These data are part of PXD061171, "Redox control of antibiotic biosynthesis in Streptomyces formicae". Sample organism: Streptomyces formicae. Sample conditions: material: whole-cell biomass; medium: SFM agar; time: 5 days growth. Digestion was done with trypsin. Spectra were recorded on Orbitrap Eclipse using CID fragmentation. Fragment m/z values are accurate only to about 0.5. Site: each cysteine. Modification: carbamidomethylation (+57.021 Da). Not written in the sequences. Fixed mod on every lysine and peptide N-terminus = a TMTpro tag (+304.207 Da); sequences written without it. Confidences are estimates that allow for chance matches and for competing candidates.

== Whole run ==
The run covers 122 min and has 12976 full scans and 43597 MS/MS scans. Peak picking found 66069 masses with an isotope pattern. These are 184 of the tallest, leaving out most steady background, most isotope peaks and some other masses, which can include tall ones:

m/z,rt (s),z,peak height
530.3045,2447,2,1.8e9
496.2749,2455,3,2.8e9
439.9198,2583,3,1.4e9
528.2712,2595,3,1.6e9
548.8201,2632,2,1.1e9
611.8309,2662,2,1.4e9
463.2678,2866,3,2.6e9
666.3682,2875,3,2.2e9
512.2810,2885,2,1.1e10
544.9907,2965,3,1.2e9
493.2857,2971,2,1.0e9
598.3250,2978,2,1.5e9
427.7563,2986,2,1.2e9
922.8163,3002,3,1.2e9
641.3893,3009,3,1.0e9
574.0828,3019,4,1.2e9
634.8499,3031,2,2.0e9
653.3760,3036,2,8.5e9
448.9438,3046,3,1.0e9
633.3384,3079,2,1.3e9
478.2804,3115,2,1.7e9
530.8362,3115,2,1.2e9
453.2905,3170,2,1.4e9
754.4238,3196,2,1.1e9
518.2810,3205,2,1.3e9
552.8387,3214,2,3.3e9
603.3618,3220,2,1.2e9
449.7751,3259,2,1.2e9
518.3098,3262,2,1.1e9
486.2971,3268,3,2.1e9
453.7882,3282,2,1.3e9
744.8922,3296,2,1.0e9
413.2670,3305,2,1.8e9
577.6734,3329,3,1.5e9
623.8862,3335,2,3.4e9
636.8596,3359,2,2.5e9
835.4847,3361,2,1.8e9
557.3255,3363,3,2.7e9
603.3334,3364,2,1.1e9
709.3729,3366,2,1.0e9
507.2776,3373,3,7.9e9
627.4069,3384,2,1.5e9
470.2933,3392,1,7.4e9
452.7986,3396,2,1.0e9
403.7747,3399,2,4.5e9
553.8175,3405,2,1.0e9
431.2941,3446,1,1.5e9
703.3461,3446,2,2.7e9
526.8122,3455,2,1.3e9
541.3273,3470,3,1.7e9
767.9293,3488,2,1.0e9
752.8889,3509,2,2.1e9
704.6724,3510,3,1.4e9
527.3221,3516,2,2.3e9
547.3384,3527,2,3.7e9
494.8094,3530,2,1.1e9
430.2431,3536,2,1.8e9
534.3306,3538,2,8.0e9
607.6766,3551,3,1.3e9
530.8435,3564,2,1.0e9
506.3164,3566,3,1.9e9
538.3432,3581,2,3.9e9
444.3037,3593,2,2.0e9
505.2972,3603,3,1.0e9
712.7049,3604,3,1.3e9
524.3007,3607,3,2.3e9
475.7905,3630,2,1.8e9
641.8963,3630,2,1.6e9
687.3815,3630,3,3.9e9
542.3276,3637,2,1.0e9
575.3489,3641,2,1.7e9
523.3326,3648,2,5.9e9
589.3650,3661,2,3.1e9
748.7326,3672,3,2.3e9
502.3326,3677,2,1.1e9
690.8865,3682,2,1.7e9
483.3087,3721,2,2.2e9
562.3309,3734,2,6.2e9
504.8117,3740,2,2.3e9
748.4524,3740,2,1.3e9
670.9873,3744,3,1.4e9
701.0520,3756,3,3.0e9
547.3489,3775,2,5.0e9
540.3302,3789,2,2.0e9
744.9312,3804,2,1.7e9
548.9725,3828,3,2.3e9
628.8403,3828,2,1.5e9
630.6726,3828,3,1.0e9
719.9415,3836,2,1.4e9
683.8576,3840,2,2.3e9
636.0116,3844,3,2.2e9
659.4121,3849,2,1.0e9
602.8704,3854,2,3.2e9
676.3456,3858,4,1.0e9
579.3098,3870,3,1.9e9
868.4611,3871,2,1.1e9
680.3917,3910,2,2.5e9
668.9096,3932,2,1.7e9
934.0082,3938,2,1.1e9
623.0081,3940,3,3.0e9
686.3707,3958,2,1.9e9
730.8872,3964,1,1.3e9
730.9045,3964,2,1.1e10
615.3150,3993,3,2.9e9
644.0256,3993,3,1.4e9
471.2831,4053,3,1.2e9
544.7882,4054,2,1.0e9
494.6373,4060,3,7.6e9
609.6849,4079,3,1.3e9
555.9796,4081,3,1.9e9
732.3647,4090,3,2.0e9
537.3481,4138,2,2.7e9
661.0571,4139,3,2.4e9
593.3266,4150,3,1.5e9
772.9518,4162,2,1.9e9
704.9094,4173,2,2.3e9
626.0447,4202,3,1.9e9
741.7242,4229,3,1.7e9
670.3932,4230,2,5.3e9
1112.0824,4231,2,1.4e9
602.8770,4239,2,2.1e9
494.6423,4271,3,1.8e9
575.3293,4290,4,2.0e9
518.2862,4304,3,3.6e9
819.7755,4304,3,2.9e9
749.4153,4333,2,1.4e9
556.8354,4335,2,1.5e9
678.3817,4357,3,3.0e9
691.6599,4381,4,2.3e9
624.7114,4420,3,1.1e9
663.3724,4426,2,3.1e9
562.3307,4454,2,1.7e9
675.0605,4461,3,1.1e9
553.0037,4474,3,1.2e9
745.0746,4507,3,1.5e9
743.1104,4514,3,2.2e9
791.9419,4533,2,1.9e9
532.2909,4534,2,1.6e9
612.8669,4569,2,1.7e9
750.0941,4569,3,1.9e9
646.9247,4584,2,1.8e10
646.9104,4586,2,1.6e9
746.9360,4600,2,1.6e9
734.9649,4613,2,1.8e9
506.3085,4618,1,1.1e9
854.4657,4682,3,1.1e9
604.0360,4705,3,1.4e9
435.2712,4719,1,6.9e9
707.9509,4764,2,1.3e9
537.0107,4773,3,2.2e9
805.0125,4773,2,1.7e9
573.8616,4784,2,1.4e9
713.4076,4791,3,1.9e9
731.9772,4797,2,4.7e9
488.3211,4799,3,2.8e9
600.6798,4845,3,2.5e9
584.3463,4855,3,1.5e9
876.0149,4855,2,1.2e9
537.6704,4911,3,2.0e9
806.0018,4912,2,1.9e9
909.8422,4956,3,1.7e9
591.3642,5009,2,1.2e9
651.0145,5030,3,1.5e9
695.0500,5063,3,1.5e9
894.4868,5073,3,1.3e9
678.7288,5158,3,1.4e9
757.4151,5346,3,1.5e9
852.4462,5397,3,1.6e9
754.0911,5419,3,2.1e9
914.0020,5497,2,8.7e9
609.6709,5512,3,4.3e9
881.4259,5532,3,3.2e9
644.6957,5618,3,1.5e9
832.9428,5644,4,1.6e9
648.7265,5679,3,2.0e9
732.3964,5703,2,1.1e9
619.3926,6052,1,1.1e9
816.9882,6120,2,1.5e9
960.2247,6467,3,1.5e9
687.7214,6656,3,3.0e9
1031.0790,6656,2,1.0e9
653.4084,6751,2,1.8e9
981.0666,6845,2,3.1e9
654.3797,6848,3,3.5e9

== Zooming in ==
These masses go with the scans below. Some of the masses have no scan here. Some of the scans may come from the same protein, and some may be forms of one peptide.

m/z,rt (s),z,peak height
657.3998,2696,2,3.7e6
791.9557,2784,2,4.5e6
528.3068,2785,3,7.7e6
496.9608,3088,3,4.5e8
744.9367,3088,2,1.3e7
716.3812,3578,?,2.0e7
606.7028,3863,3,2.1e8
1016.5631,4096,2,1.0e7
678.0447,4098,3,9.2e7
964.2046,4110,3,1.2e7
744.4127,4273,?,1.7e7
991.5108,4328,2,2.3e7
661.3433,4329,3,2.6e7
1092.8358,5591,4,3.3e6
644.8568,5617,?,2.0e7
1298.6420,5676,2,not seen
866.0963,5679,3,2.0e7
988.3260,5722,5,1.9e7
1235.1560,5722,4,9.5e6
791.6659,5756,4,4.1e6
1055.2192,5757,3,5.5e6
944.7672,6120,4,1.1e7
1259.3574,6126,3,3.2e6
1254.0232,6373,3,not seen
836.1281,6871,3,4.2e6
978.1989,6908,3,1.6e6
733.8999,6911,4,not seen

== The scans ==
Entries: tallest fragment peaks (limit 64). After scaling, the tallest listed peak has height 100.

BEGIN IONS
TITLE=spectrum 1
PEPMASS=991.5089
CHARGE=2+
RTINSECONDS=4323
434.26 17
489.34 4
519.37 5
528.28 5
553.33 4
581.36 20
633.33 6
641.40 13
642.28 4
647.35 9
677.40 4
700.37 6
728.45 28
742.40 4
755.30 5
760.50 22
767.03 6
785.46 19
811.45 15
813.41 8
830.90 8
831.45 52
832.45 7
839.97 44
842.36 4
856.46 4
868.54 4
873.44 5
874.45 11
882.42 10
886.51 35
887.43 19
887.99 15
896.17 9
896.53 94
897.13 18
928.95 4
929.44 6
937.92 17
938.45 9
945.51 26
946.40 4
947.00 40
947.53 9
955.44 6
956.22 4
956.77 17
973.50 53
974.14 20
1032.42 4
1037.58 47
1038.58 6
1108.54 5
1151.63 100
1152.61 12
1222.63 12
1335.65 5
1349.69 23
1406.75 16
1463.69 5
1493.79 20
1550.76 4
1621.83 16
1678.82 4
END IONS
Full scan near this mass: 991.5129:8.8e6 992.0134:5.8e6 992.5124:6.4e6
What each peak is:
489.34  y6+
633.33  y8+
831.45  y10+
945.51  y11+
1108.54  y12+
1222.63  y13+
1335.65  y14+
1463.69  y15+
519.37  b2+
647.35  b3+
760.50  b4+
874.45  b5+
1037.58  b6+
1151.63  b7+
1349.69  b9+
1406.75  b10+
1493.79  b11+
1550.76  b12+
1621.83  b13+
1678.82  b14+
813.41  y10-H2O+
742.40  b4-H2O+
856.46  b5-H2O+
832.45  y10+ isotope
946.40  y11+ isotope
1038.58  b6+ isotope
1152.61  b7+ isotope
Peptide: DVQLNYNPTGSGAGITA, probability 0.99

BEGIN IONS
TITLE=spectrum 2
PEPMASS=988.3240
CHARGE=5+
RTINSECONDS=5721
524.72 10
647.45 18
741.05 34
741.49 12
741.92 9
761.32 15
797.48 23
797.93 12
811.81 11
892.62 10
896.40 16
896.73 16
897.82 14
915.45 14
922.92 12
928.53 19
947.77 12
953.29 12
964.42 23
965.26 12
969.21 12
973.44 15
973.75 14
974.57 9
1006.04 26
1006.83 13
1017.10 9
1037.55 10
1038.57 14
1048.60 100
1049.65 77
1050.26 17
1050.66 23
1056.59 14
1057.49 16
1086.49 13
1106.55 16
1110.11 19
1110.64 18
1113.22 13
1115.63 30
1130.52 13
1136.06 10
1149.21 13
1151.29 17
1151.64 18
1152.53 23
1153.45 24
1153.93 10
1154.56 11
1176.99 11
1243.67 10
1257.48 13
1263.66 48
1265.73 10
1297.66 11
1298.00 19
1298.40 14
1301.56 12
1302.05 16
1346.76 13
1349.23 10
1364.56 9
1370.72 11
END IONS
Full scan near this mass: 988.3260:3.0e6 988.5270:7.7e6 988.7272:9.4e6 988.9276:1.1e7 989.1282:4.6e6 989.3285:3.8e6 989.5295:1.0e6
Compared with scan 1, the neutral mass is about 2955.58 Da heavier. Recurring here: scan 1's b3+, b6+ and b7+.
What each peak is:
1048.60  y6+
741.05  y7++
647.45  b3+
1037.55  b6+
1151.64  b7+
1049.65  y6+ isotope
Peptide: DVQLNYNPTGSGAGITAFLQGQTAFAGSDSALKPEEIEK, probability 0.90

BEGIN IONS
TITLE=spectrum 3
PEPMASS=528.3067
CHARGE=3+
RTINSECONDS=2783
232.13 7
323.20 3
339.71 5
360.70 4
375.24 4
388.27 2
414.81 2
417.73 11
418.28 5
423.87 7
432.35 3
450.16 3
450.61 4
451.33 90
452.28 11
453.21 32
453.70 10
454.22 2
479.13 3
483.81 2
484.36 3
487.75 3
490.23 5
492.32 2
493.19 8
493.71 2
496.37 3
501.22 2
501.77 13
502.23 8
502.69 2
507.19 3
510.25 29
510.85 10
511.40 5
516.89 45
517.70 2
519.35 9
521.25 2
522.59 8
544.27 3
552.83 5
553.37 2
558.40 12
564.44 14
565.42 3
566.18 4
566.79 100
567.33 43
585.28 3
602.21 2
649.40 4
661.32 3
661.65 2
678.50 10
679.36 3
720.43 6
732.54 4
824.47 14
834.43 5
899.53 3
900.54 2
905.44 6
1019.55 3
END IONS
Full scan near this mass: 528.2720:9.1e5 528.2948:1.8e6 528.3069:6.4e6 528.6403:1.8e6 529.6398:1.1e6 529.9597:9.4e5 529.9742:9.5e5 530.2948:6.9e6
What each peak is:
451.33  y1+
564.44  y2+
678.50  y3+
375.24  y4++
432.35  y5++
649.40  b3+
720.43  b4+
360.70  b4++
834.43  b5+
417.73  b5++
905.44  b6+
453.21  b6++
1019.55  b7+
510.25  b7++
566.79  b8++
522.59  precursor-H2O+++
452.28  y1+ isotope
565.42  y2+ isotope
679.36  y3+ isotope
Peptide: ETNANANIK, probability 0.99

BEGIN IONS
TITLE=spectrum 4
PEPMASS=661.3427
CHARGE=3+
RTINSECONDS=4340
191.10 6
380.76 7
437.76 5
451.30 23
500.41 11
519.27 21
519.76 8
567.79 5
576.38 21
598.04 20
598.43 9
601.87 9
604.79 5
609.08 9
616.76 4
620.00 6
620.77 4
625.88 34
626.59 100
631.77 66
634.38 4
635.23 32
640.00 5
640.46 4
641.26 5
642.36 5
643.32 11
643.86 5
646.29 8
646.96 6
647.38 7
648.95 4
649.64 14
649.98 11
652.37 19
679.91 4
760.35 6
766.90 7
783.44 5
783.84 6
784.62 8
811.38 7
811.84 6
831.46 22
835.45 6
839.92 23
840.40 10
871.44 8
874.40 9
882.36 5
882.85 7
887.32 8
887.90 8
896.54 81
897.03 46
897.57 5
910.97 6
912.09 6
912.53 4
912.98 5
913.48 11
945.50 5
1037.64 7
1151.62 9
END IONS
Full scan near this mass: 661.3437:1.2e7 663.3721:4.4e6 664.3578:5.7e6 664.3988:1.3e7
The same neutral mass as scan 1, in a different charge state and at about the same time. Shared peaks include that scan's b2+, b4+, b5+, b6+, b7+, y10+ and y11+.
What each peak is:
191.10  y2+
576.38  y7+
831.46  y10+
945.50  y11+
519.27  b2+
760.35  b4+
874.40  b5+
1037.64  b6+
1151.62  b7+
839.92  b14++
896.54  b15++
Peptide: DVQLNYNPTGSGAGITA, probability 0.90

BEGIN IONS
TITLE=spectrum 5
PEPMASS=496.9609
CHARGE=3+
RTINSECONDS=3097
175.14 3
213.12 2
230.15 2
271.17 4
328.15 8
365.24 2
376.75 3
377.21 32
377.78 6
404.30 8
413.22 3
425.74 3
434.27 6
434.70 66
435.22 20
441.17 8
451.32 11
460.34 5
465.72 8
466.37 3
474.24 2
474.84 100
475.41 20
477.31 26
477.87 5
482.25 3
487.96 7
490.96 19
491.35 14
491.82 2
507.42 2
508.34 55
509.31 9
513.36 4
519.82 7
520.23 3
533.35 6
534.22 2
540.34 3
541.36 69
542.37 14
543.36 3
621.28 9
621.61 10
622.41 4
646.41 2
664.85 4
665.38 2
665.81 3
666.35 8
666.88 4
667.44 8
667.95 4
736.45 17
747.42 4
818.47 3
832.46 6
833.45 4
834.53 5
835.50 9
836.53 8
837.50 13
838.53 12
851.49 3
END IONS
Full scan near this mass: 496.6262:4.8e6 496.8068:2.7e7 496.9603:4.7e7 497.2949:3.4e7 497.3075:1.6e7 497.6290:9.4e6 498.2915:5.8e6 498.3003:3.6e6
What each peak is:
451.32  y1+
508.34  y2+
621.28  y3+
736.45  y4+
851.49  y5+
474.84  y6++
404.30  b1+
541.36  b2+
377.21  b4++
434.70  b5++
519.82  b7++
434.27  y1-NH3+
465.72  y6-H2O++
513.36  a2+
490.96  precursor-H2O+++
509.31  y2+ isotope
542.37  b2+ isotope
Peptide: VHPDDLGK, probability 0.99

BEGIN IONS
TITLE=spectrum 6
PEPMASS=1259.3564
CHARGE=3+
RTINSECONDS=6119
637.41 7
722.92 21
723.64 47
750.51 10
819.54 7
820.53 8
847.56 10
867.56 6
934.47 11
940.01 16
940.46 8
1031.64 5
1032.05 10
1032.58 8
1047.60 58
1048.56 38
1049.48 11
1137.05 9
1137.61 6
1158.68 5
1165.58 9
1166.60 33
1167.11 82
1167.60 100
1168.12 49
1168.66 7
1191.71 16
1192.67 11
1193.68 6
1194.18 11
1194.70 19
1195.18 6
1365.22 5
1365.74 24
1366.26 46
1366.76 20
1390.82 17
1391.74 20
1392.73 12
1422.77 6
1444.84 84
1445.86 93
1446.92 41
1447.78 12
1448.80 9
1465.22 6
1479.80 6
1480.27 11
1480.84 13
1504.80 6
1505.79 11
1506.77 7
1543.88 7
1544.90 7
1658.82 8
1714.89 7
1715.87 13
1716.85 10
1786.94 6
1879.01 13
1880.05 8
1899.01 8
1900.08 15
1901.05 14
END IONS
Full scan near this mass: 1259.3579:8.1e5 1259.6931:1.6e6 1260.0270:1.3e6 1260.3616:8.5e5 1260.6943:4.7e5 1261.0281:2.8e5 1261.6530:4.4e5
What each peak is:
637.41  y3+
750.51  y4+
1191.71  y8+
1444.84  y11+
722.92  y11++
1543.88  y12+
940.01  y15++
1032.05  y17++
1137.05  y19++
1165.58  y20++
1365.74  y24++
1479.80  y26++
819.54  b5+
934.47  b6+
1047.60  b7+
1390.82  b10+
1504.80  b12+
1714.89  b14+
1899.01  b16+
1167.11  b20++
1048.56  b7+ isotope
1192.67  y8+ isotope
1445.86  y11+ isotope
1544.90  y12+ isotope
Peptide: DSQAIDLPM(ox)VGGPIAIGYNVPGVDNLVLDAK, probability 0.90

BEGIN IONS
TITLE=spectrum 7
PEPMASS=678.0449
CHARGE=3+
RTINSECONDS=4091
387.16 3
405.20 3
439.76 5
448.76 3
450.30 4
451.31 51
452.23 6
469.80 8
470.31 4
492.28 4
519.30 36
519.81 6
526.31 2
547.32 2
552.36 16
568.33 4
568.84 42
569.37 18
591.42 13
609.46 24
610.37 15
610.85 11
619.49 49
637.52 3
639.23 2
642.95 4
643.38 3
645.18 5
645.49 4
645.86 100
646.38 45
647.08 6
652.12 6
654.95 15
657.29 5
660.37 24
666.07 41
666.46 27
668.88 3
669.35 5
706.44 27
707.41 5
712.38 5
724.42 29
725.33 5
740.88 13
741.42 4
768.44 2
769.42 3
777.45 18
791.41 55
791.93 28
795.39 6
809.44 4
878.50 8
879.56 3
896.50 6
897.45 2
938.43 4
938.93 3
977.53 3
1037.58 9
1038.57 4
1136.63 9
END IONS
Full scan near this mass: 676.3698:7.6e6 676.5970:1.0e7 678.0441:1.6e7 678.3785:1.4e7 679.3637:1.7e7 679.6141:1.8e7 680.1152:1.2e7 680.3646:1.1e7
What each peak is:
451.31  y1+
552.36  y2+
609.46  y3+
724.42  y4+
795.39  y5+
896.50  y6+
448.76  y6++
809.44  b6+
938.43  b7+
469.80  b7++
1037.58  b8+
519.30  b8++
1136.63  b9+
568.84  b9++
619.49  b10++
654.95  b11++
712.38  b12++
740.88  b13++
591.42  y3-H2O+
706.44  y4-H2O+
777.45  y5-H2O+
878.50  y6-H2O+
977.53  y7-H2O+
645.86  b11-H2O++
791.41  b14++ or b6-H2O+
452.23  y1+ isotope
725.33  y4+ isotope
897.45  y6+ isotope
1038.57  b8+ isotope
Peptide: GGGYAVEVVTADGTK, probability 0.99

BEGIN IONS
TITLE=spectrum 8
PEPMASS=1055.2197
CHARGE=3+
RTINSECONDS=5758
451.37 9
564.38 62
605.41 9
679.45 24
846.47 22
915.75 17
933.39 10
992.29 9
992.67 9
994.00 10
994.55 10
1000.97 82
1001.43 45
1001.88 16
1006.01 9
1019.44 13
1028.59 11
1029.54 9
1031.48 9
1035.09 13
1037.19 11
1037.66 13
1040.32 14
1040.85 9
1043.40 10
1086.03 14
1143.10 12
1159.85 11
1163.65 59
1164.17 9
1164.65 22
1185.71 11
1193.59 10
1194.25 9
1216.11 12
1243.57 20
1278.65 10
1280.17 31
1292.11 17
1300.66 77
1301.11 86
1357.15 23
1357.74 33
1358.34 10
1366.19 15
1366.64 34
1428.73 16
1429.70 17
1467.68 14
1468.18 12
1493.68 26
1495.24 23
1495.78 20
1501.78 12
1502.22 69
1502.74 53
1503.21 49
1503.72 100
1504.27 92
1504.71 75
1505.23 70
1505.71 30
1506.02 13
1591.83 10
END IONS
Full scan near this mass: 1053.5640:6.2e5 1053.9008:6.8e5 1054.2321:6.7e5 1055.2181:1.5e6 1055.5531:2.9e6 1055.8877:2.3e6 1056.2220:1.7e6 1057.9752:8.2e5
What each peak is:
451.37  y1+
564.38  y2+
679.45  y3+
1163.65  y8+
1300.66  y9+
1357.74  y10+
1428.73  y11+
1591.83  y12+
1159.85  y18++
1216.11  y19++
1280.17  y21++
1366.64  y23++
605.41  b3+
846.47  b6+
933.39  b7+
1000.97  b16++
1086.03  b18++
1143.10  b19++
1193.59  b20++
1301.11  b22++
1467.68  b11-H2O+
1243.57  b9+ or b21++
1357.15  b23++ or y23-H2O++
1429.70  y11+ isotope
Peptide: QTAGAISYFELSYAGDGINTVDLK with a sodium ion in place of a proton (+21.982 Da) (unlocalised), probability 0.90

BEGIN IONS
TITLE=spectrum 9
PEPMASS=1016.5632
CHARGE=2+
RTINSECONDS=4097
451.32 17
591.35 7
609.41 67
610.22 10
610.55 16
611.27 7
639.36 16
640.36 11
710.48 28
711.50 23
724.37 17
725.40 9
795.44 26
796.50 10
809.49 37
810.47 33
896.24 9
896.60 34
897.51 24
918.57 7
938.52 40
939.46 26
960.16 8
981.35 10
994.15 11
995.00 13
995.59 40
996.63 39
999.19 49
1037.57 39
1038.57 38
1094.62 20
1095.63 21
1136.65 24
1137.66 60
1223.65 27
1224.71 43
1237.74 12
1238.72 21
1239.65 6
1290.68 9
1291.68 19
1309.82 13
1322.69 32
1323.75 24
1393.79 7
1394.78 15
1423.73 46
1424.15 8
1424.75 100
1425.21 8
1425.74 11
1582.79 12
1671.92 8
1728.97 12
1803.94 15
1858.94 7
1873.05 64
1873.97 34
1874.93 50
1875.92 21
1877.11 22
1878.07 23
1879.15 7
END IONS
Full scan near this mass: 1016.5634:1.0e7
The same neutral mass as scan 7, in a different charge state and at about the same time. Recurring here: that scan's b7+, b8+, b9+, y1+, y3+, y4+, y5+ and y6+.
What each peak is:
451.32  y1+
609.41  y3+
724.37  y4+
795.44  y5+
896.60  y6+
995.59  y7+
1094.62  y8+
1223.65  y9+
1322.69  y10+
1393.79  y11+
639.36  b4+
710.48  b5+
809.49  b6+
938.52  b7+
1037.57  b8+
1136.65  b9+
1237.74  b10+
1423.73  b12+
591.35  y3-H2O+
1290.68  b11-H2O+
610.22  y3+ isotope
725.40  y4+ isotope
796.50  y5+ isotope
897.51  y6+ isotope
939.46  b7+ isotope
1323.75  y10+ isotope
Peptide: GGGYAVEVVTADGTK, probability 0.99

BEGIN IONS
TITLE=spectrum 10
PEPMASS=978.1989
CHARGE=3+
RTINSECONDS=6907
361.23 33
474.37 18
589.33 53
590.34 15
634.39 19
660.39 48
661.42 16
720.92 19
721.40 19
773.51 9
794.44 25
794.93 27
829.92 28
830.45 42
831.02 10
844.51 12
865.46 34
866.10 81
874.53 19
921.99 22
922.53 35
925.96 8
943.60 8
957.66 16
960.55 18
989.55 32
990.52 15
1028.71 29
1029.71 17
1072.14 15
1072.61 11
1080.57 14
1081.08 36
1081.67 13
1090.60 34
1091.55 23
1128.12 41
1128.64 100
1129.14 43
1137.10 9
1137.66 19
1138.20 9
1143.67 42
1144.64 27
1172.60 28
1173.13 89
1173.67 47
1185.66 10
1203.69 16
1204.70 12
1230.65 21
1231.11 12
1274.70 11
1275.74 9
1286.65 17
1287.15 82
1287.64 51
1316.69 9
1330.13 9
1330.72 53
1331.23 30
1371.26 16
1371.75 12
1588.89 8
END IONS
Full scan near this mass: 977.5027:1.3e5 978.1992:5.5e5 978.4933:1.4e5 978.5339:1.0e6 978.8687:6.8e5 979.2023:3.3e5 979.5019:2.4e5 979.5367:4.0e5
What each peak is:
361.23  y3+
474.37  y4+
589.33  y5+
660.39  y6+
773.51  y7+
874.53  y8+
989.55  y9+
1090.60  y10+
1203.69  y11+
1274.70  y12+
634.39  b3+
844.51  b5+
957.66  b6+
1028.71  b7+
1143.67  b8+
794.93  b12++
829.92  b13++
865.46  b14++
921.99  b15++
1080.57  b18++
1137.10  b19++
1173.13  b20++
1230.65  b21++
1287.15  b22++
1330.13  b23++
1072.61  y10-H2O+
1185.66  y11-H2O+
1128.12  b19-H2O++
590.34  y5+ isotope
661.42  y6+ isotope
990.52  y9+ isotope
1029.71  b7+ isotope
1091.55  y10+ isotope
1144.64  b8+ isotope
1204.70  y11+ isotope
1275.74  y12+ isotope
Peptide: DITPLLADPEAFAALTDTLADLSVR, probability 0.99

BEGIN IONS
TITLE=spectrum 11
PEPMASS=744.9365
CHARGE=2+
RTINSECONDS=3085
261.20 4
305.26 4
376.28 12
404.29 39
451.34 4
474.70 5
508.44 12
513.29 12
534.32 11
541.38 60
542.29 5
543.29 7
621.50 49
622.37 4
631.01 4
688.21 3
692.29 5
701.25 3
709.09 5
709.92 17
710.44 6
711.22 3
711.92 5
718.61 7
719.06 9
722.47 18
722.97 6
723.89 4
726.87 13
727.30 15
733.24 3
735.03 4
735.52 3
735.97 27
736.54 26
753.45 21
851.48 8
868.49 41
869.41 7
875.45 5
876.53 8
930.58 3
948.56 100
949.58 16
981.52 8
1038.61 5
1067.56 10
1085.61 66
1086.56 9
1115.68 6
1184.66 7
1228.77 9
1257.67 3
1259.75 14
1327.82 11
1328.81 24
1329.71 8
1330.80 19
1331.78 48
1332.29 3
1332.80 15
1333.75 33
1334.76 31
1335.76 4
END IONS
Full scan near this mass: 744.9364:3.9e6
The same neutral mass as scan 5, at another charge and at about the same time. Recurring here: scan 5's b1+, b2+, y1+, y2+, y3+, y5+ and y6++.
What each peak is:
451.34  y1+
508.44  y2+
621.50  y3+
851.48  y5+
948.56  y6+
474.70  y6++
1085.61  y7+
543.29  y7++
404.29  b1+
541.38  b2+
753.45  b4+
868.49  b5+
981.52  b6+
1038.61  b7+
718.61  y4-H2O+
930.58  y6-H2O+
1067.56  y7-H2O+
534.32  y7-H2O++
735.52  b4-H2O+
376.28  a1+
513.29  a2+
735.97  precursor-H2O++
542.29  b2+ isotope
622.37  y3+ isotope
869.41  b5+ isotope
949.58  y6+ isotope
1086.56  y7+ isotope
Peptide: VHPDDLGK, probability 0.99

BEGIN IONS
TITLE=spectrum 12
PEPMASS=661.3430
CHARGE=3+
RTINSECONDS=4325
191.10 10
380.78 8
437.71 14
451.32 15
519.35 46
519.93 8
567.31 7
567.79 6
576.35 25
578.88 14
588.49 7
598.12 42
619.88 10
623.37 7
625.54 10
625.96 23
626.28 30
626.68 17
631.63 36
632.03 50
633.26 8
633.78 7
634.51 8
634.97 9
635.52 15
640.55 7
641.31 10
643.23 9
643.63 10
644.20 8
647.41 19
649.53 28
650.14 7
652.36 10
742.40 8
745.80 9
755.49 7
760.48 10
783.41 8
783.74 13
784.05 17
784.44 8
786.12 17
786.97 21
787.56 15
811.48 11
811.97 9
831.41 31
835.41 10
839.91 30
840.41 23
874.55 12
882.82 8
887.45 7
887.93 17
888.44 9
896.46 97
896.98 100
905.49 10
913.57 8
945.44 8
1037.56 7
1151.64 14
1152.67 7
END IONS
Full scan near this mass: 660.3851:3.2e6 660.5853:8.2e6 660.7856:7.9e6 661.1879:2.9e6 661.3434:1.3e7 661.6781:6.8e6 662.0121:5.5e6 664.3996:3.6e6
The same precursor as scan 4 and at about the same time. Shared peaks include scan 4's b6+, b7+, b14++, b15++, y2+, y7+, y10+ and y11+.
What each peak is:
191.10  y2+
576.35  y7+
831.41  y10+
945.44  y11+
519.35  b2+
647.41  b3+
760.48  b4+
874.55  b5+
1037.56  b6+
1151.64  b7+
811.48  b13++
839.91  b14++
896.46  b15++
742.40  b4-H2O+
887.45  b15-H2O++
1152.67  b7+ isotope
Peptide: DVQLNYNPTGSGAGITA, probability 0.90

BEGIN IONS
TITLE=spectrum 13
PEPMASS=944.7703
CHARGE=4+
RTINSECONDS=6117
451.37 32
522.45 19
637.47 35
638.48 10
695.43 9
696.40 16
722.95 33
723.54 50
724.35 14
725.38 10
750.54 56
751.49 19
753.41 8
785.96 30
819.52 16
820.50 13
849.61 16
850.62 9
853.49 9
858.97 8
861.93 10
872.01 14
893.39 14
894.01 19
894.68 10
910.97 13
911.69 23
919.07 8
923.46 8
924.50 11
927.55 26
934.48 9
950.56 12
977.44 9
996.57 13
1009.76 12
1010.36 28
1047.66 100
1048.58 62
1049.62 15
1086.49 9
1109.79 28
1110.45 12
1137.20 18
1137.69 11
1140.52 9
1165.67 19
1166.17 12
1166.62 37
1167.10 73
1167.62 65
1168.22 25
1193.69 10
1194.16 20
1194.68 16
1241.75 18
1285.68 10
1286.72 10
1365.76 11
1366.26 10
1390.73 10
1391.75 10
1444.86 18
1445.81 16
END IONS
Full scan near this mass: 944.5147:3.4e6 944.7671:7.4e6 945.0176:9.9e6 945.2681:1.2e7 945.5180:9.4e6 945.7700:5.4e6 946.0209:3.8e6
Same neutral mass as scan 6, in a different charge state and at about the same time. The peaks in common include scan 6's b6+, b7+, b10+, b20++, y3+, y4+, y11+ and y11++.
What each peak is:
451.37  y1+
522.45  y2+
637.47  y3+
750.54  y4+
849.61  y5+
1444.86  y11+
722.95  y11++
1193.69  y21++
819.52  b5+
934.48  b6+
1047.66  b7+
1390.73  b10+
1167.10  b20++
638.48  y3+ isotope
751.49  y4+ isotope
850.62  y5+ isotope
1048.58  b7+ isotope
1391.75  b10+ isotope
1445.81  y11+ isotope
Peptide: DSQAIDLPM(ox)VGGPIAIGYNVPGVDNLVLDAK, probability 0.90

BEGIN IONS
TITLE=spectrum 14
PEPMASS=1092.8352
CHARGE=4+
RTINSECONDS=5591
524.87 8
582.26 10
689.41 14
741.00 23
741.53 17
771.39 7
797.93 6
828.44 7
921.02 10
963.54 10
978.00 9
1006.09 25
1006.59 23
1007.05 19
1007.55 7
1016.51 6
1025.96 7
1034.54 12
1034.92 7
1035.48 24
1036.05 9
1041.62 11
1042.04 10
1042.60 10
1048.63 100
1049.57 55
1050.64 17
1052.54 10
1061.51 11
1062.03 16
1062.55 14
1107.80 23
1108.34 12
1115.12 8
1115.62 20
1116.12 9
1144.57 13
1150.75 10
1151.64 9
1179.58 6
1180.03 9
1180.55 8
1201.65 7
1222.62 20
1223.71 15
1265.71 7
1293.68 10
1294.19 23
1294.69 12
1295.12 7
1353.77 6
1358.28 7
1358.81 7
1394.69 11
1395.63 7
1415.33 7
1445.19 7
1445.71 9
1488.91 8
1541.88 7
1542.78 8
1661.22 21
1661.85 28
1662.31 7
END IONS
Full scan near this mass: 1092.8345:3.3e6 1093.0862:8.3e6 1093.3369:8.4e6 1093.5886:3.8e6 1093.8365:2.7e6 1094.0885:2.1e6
Compared with scan 2, the neutral mass is about 569.27 Da lighter. Recurring here: that scan's y6+ and y7++. Moved by the same mass: that scan's b7+ to 582.26 (b2+ here).
What each peak is:
1048.63  y6+
524.87  y6++
741.00  y7++
1006.09  y13++
1041.62  y14++
1115.12  y15++
1150.75  y16++
1201.65  y17++
1294.19  y19++
582.26  b2+
1052.54  b8+
1222.62  b10+
1394.69  b12+
1541.88  b13+
1034.92  b18++
1144.57  b20++
1180.03  b21++
1661.22  b28++
963.54  b7-H2O+
1034.54  b8-H2O+
1025.96  b18-H2O++
1061.51  b19-H2O++
1049.57  y6+ isotope
1223.71  b10+ isotope
1395.63  b12+ isotope
1542.78  b13+ isotope
Peptide: YNPTGSGAGITAFLQGQTAFAGSDSALKPEEIEK, probability 0.90

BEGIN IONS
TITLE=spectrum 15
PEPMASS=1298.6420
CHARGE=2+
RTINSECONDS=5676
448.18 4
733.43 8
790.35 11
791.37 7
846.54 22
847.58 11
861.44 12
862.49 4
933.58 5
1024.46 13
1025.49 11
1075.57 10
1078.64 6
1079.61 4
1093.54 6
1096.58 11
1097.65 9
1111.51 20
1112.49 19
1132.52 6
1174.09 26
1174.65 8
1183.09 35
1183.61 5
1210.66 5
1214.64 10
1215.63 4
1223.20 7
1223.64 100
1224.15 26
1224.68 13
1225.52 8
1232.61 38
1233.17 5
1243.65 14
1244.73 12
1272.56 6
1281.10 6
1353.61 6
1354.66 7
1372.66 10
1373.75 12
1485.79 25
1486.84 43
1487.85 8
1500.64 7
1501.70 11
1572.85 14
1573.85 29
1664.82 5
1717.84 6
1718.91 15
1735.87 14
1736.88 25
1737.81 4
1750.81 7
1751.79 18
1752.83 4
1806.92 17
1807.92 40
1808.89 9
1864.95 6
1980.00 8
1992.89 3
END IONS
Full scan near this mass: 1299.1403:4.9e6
Relative to scan 8, this peptide measures about 567.37 Da lighter. The peaks in common include scan 8's b6+ and b7+. Shifted by that mass: scan 8's y10+ to 790.35 (y8+ here), y11+ to 861.44 (y9+ here), y12+ to 1024.46 (y10+ here).
What each peak is:
448.18  y4+
790.35  y8+
861.44  y9+
1024.46  y10+
1111.51  y11+
1353.61  y13+
1500.64  y14+
1750.81  y16+
846.54  b6+
933.58  b7+
1096.58  b8+
1243.65  b9+
1372.66  b10+
1485.79  b11+
1572.85  b12+
1735.87  b13+
1806.92  b14+
1093.54  y11-H2O+
1078.64  b8-H2O+
1354.66  b10-H2O+
1717.84  b13-H2O+
1718.91  b13-NH3+
733.43  b5+ or y7+
791.37  y8+ isotope
847.58  b6+ isotope
862.49  y9+ isotope
1025.49  y10+ isotope
1097.65  b8+ isotope
1244.73  b9+ isotope
Peptide: QTAGAISYFELSYAGDGINTVD, probability 0.99

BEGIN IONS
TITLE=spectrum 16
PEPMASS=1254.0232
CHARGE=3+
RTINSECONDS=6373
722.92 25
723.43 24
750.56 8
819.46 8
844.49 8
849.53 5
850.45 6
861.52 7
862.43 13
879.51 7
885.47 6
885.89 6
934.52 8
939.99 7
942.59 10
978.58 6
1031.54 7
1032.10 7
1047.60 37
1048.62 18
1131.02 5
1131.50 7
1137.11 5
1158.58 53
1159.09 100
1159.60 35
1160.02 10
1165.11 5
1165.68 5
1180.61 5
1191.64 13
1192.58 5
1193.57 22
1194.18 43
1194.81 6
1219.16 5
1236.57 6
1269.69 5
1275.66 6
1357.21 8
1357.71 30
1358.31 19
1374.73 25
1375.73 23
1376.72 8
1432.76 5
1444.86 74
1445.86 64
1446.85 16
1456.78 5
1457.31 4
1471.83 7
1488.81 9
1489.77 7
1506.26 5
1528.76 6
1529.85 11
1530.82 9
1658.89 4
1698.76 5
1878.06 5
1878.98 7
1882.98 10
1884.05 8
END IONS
Compared with scan 6, the neutral mass is about 16.00 Da lighter. Recurring here: scan 6's b5+, b6+, b7+, y4+, y8+, y11+, y11++ and y20++. Moved by the same mass, divided by the ion's charge: scan 6's b10+ to 1374.73, b12+ to 1488.81, b16+ to 1882.98, b20++ to 1159.09.
What each peak is:
750.56  y4+
849.53  y5+
1191.64  y8+
1444.86  y11+
722.92  y11++
1878.06  y15+
1031.54  y17++
1165.11  y20++
1193.57  y21++
1357.21  y24++
819.46  b5+
934.52  b6+
1047.60  b7+
1275.66  b9+
1374.73  b10+
1488.81  b12+
885.47  b15++
1882.98  b16+
1159.09  b20++
1048.62  b7+ isotope
1192.58  y8+ isotope
1375.73  b10+ isotope
1445.86  y11+ isotope
1489.77  b12+ isotope
1878.98  y15+ isotope
1884.05  b16+ isotope
Peptide: DSQAIDLPMVGGPIAIGYNVPGVDNLVLDAK, probability 0.90

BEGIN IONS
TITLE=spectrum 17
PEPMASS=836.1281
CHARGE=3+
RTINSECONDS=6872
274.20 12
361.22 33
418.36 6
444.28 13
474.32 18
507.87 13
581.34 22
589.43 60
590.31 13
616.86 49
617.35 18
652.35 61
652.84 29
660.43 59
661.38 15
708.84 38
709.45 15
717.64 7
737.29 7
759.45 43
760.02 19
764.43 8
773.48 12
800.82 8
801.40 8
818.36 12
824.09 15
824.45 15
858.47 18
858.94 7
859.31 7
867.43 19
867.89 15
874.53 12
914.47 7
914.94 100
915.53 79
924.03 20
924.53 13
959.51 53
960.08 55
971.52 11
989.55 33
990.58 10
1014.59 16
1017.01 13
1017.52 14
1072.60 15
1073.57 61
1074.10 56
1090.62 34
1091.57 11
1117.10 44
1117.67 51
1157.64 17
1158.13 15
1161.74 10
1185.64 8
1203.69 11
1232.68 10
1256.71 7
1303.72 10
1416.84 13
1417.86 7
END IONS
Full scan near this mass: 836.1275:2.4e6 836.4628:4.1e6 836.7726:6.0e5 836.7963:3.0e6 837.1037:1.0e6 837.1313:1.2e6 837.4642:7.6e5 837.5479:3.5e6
Against scan 10, this peptide measures about 426.21 Da lighter. The peaks in common include scan 10's y4+, y5+, y6+, y7+, y8+, y9+, y10+ and y11+. Shifted by that mass, divided by the ion's charge: that scan's b5+ to 418.36 (b1+ here), b8+ to 717.64 (b4+ here), b12++ to 581.34 (b8++ here), b13++ to 616.86 (b9++ here), b14++ to 652.35 (b10++ here).
What each peak is:
274.20  y2+
361.22  y3+
474.32  y4+
589.43  y5+
660.43  y6+
773.48  y7+
874.53  y8+
989.55  y9+
1090.62  y10+
1203.69  y11+
418.36  b1+
717.64  b4+
1014.59  b7+
507.87  b7++
1161.74  b8+
581.34  b8++
1232.68  b9+
616.86  b9++
1303.72  b10+
652.35  b10++
1416.84  b11+
708.84  b11++
759.45  b12++
867.43  b14++
924.03  b15++
959.51  b16++
1017.52  b17++
1073.57  b18++
1117.10  b19++
971.52  y9-H2O+
1072.60  y10-H2O+
1185.64  y11-H2O+
1256.71  y12-H2O+
858.47  b14-H2O++
914.94  b15-H2O++
1157.64  b20-H2O++
590.31  y5+ isotope
661.38  y6+ isotope
990.58  y9+ isotope
1091.57  y10+ isotope
1417.86  b11+ isotope
Peptide: LLADPEAFAALTDTLADLSVR, probability 0.99

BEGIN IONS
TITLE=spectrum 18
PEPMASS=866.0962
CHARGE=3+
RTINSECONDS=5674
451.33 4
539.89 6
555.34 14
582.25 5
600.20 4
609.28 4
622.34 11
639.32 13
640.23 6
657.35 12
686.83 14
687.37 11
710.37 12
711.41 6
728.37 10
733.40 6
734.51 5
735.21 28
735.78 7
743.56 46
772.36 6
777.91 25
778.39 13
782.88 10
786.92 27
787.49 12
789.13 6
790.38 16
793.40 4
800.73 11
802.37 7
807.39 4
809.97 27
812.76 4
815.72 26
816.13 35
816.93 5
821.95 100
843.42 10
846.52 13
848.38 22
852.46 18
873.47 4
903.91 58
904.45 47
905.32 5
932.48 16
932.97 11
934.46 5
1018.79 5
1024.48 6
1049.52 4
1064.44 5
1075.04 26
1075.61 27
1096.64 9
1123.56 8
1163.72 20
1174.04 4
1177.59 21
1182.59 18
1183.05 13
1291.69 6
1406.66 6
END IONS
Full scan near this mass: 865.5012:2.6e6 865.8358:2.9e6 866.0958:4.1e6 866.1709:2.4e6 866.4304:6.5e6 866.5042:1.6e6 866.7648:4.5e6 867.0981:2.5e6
Same neutral mass as scan 15, at another charge and at about the same time. The peaks in common include scan 15's b6+, b8+, y8+ and y10+.
What each peak is:
790.38  y8+
1024.48  y10+
846.52  b6+
1096.64  b8+
743.56  b11++
786.92  b12++
903.91  b14++
932.48  b15++
1018.79  b17++
1075.04  b18++
1182.59  b20++
600.20  y6-H2O+
772.36  y8-H2O+
843.42  y9-H2O+
777.91  b12-H2O++
Peptide: QTAGAISYFELSYAGDGINTVD, probability 0.60

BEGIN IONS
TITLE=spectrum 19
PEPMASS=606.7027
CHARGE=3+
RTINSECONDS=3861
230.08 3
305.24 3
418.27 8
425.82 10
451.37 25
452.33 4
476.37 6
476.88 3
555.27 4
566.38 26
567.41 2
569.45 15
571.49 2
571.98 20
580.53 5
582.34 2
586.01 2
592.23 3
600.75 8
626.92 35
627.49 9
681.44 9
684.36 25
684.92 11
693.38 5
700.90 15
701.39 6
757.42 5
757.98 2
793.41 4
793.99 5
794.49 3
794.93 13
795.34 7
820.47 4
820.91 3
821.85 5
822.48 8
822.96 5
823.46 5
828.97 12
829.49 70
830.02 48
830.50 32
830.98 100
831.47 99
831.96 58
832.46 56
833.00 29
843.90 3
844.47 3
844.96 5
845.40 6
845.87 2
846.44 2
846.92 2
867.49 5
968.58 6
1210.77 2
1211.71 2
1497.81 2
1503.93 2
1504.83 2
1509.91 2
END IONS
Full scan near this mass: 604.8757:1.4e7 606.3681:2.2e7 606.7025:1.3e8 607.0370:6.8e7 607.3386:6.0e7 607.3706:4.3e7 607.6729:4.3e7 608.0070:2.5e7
What each peak is:
451.37  y1+
566.38  y2+
681.44  y3+
867.49  y4+
968.58  y5+
700.90  y6++
418.27  b1+
569.45  b4++
626.92  b5++
684.36  b6++
425.82  b2++ or y4-NH3++
452.33  y1+ isotope
567.41  y2+ isotope
Peptide: IKTWDDK, probability 0.99

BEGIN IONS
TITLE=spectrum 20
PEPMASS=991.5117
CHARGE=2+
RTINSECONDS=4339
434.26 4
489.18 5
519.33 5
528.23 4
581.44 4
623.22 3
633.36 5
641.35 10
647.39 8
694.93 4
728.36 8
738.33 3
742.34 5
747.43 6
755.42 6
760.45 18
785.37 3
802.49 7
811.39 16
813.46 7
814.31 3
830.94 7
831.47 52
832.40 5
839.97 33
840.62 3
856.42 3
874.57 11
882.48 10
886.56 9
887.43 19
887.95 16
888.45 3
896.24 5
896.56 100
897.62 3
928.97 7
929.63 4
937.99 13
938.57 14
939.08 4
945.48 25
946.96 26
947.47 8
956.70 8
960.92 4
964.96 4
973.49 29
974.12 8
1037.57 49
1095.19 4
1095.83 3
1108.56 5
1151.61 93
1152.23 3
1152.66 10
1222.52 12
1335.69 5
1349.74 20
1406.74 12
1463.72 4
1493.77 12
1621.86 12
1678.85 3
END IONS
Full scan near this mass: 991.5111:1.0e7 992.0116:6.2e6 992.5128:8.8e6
The same neutral mass as scan 12, in a different charge state and at about the same time. Shared peaks include that scan's b2+, b3+, b4+, b5+, b6+, b7+, y10+ and y11+.
What each peak is:
489.18  y6+
633.36  y8+
831.47  y10+
945.48  y11+
1108.56  y12+
1222.52  y13+
1335.69  y14+
1463.72  y15+
519.33  b2+
647.39  b3+
760.45  b4+
874.57  b5+
1037.57  b6+
1151.61  b7+
1349.74  b9+
1406.74  b10+
1493.77  b11+
1621.86  b13+
1678.85  b14+
813.46  y10-H2O+
742.34  b4-H2O+
856.42  b5-H2O+
814.31  y10-H2O+ isotope
832.40  y10+ isotope
Peptide: DVQLNYNPTGSGAGITA, probability 0.99

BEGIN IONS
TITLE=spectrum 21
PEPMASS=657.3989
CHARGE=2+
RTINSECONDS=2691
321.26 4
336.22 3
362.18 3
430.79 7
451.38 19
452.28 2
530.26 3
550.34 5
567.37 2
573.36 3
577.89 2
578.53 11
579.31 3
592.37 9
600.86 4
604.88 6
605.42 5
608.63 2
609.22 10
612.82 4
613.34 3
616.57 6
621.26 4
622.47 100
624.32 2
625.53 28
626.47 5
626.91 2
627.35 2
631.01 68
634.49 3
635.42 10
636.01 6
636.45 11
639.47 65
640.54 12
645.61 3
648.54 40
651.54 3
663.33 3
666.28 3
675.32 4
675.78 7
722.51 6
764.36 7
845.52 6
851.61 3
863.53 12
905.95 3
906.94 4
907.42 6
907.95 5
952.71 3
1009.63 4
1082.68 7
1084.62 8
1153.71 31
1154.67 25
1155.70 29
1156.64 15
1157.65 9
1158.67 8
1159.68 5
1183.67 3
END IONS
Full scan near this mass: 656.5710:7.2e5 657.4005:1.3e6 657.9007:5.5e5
What each peak is:
451.38  y1+
550.34  y2+
651.54  y3+
722.51  y4+
851.61  y5+
952.71  y6+
362.18  b1+
592.37  b3+
663.33  b4+
764.36  b5+
863.53  b6+
634.49  y3-NH3+
845.52  b6-H2O+
635.42  a4+
648.54  precursor-H2O++
452.28  y1+ isotope
Peptide: GTEATVK, probability 0.90

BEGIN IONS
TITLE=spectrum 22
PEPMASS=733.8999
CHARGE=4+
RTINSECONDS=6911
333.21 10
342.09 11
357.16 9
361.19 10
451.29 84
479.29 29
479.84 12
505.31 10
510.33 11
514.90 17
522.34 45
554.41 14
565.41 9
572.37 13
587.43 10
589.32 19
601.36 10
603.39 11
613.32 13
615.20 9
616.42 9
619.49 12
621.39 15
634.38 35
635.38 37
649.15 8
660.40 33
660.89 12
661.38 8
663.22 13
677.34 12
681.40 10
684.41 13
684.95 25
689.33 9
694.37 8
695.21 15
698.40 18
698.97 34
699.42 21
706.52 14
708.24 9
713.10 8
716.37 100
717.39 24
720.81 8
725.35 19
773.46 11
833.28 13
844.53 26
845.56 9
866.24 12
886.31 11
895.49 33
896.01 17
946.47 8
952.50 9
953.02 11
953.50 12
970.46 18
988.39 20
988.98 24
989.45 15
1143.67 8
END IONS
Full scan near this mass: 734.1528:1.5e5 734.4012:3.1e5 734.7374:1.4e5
The same neutral mass as scan 10, at another charge and at about the same time. The peaks in common include that scan's b3+, b5+, b8+, y3+, y5+, y6+ and y7+.
What each peak is:
361.19  y3+
589.32  y5+
660.40  y6+
773.46  y7+
895.49  y17++
953.02  y18++
988.98  y19++
634.38  b3+
844.53  b5+
1143.67  b8+
720.81  b11++
505.31  a2+
845.56  b5+ isotope
Peptide: DITPLLADPEAFAALTDTLADLSVR, probability 0.90

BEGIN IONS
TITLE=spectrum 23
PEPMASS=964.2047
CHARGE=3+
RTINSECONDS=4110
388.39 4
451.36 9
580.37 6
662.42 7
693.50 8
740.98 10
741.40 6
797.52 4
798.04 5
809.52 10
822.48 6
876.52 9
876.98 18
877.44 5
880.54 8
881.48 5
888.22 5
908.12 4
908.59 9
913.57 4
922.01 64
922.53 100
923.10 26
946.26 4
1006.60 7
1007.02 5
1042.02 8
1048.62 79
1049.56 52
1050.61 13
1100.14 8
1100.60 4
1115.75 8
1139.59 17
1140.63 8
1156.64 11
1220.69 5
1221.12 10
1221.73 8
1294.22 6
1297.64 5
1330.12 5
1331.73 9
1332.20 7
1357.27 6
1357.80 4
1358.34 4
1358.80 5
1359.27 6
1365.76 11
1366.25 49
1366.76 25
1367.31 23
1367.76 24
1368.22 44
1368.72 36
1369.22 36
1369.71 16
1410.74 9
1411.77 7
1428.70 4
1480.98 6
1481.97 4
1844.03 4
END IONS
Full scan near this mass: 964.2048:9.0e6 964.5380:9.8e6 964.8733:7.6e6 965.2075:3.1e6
Compared with scan 14, the neutral mass is about 1477.72 Da lighter. Shared peaks include scan 14's y6+ and y7++. Shifted by that mass, divided by the ion's charge: scan 14's b28++ to 922.01 (b13++ here).
What each peak is:
451.36  y1+
580.37  y2+
693.50  y3+
822.48  y4+
1048.62  y6+
1480.98  y7+
740.98  y7++
797.52  y8++
876.98  y10++
662.42  b4+
809.52  b5+
880.54  b6+
1139.59  b9+
1297.64  b11+
1410.74  b12+
922.01  b13++
1221.12  b18++
881.48  b6+ isotope
1049.56  y6+ isotope
1140.63  b9+ isotope
1411.77  b12+ isotope
1481.97  y7+ isotope
Peptide: GQTAFAGSDSALKPEEIEK, probability 0.99

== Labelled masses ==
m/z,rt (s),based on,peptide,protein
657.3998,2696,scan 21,GTEATVK,Peptidoglycan binding domain 1 (A0A291QLT2)
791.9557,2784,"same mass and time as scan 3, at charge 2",ETNANANIK,Phosphate-binding protein (A0A291QBG6)
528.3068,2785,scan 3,ETNANANIK,Phosphate-binding protein (A0A291QBG6)
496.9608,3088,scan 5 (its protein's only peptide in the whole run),VHPDDLGK,khpA (rests on one peptide)
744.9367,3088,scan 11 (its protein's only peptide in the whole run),VHPDDLGK,khpA (rests on one peptide)
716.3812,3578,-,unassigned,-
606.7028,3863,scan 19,IKTWDDK,Phosphate-binding protein (A0A291QBG6)
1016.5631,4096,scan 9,GGGYAVEVVTADGTK,Peptidoglycan binding domain 1 (A0A291QLT2)
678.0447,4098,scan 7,GGGYAVEVVTADGTK,Peptidoglycan binding domain 1 (A0A291QLT2)
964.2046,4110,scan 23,GQTAFAGSDSALKPEEIEK,Phosphate-binding protein (A0A291QBG6)
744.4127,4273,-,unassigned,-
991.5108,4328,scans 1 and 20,DVQLNYNPTGSGAGITA,Phosphate-binding protein (A0A291QBG6)
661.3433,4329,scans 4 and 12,DVQLNYNPTGSGAGITA,Phosphate-binding protein (A0A291QBG6)
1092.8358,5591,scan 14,YNPTGSGAGITAFLQGQTAFAGSDSALKPEEIEK,Phosphate-binding protein (A0A291QBG6)
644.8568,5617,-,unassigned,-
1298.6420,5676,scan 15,QTAGAISYFELSYAGDGINTVD,Phosphate-binding protein (A0A291QBG6)
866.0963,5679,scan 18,QTAGAISYFELSYAGDGINTVD (uncertain),"Phosphate-binding protein (A0A291QBG6), if the peptide is right"
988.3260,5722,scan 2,DVQLNYNPTGSGAGITAFLQGQTAFAGSDSALKPEEIEK,Phosphate-binding protein (A0A291QBG6)
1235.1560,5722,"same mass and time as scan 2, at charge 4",DVQLNYNPTGSGAGITAFLQGQTAFAGSDSALKPEEIEK,Phosphate-binding protein (A0A291QBG6)
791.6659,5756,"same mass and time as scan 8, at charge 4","QTAGAISYFELSYAGDGINTVDLK, carrying a sodium ion in place of a proton (+21.982 Da) at an undetermined site",Phosphate-binding protein (A0A291QBG6)
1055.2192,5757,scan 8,"QTAGAISYFELSYAGDGINTVDLK, carrying a sodium ion in place of a proton (+21.982 Da) at an undetermined site",Phosphate-binding protein (A0A291QBG6)
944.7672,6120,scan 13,DSQAIDLPM(ox)VGGPIAIGYNVPGVDNLVLDAK,Phosphate-binding protein (A0A291QBG6)
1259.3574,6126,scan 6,DSQAIDLPM(ox)VGGPIAIGYNVPGVDNLVLDAK,Phosphate-binding protein (A0A291QBG6)
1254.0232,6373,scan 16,DSQAIDLPMVGGPIAIGYNVPGVDNLVLDAK,Phosphate-binding protein (A0A291QBG6)
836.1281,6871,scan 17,LLADPEAFAALTDTLADLSVR,apt
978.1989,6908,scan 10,DITPLLADPEAFAALTDTLADLSVR,apt
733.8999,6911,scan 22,DITPLLADPEAFAALTDTLADLSVR,apt

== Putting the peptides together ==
- Scans 1, 2, 3, 4, 6, 8, 12, 13, 14, 15, 16, 19, 20 and 23: 9 peptides of Phosphate-binding protein (KY5_3809, A0A291QBG6). These scans cover residues 41-49, 82-120, 127-157, 167-173 and 244-267 of its 374 residues. Scan 18 may belong here too.
- Scans 7, 9 and 21: 2 peptides of Peptidoglycan binding domain 1 (KY5_7458, A0A291QLT2). These scans cover residues 354-360 and 451-465 of its 496 residues.
- Scans 10, 17 and 22: 2 peptides of Adenine phosphoribosyltransferase (apt, A0A291Q492). These scans cover residues 30-54 of its 182 residues.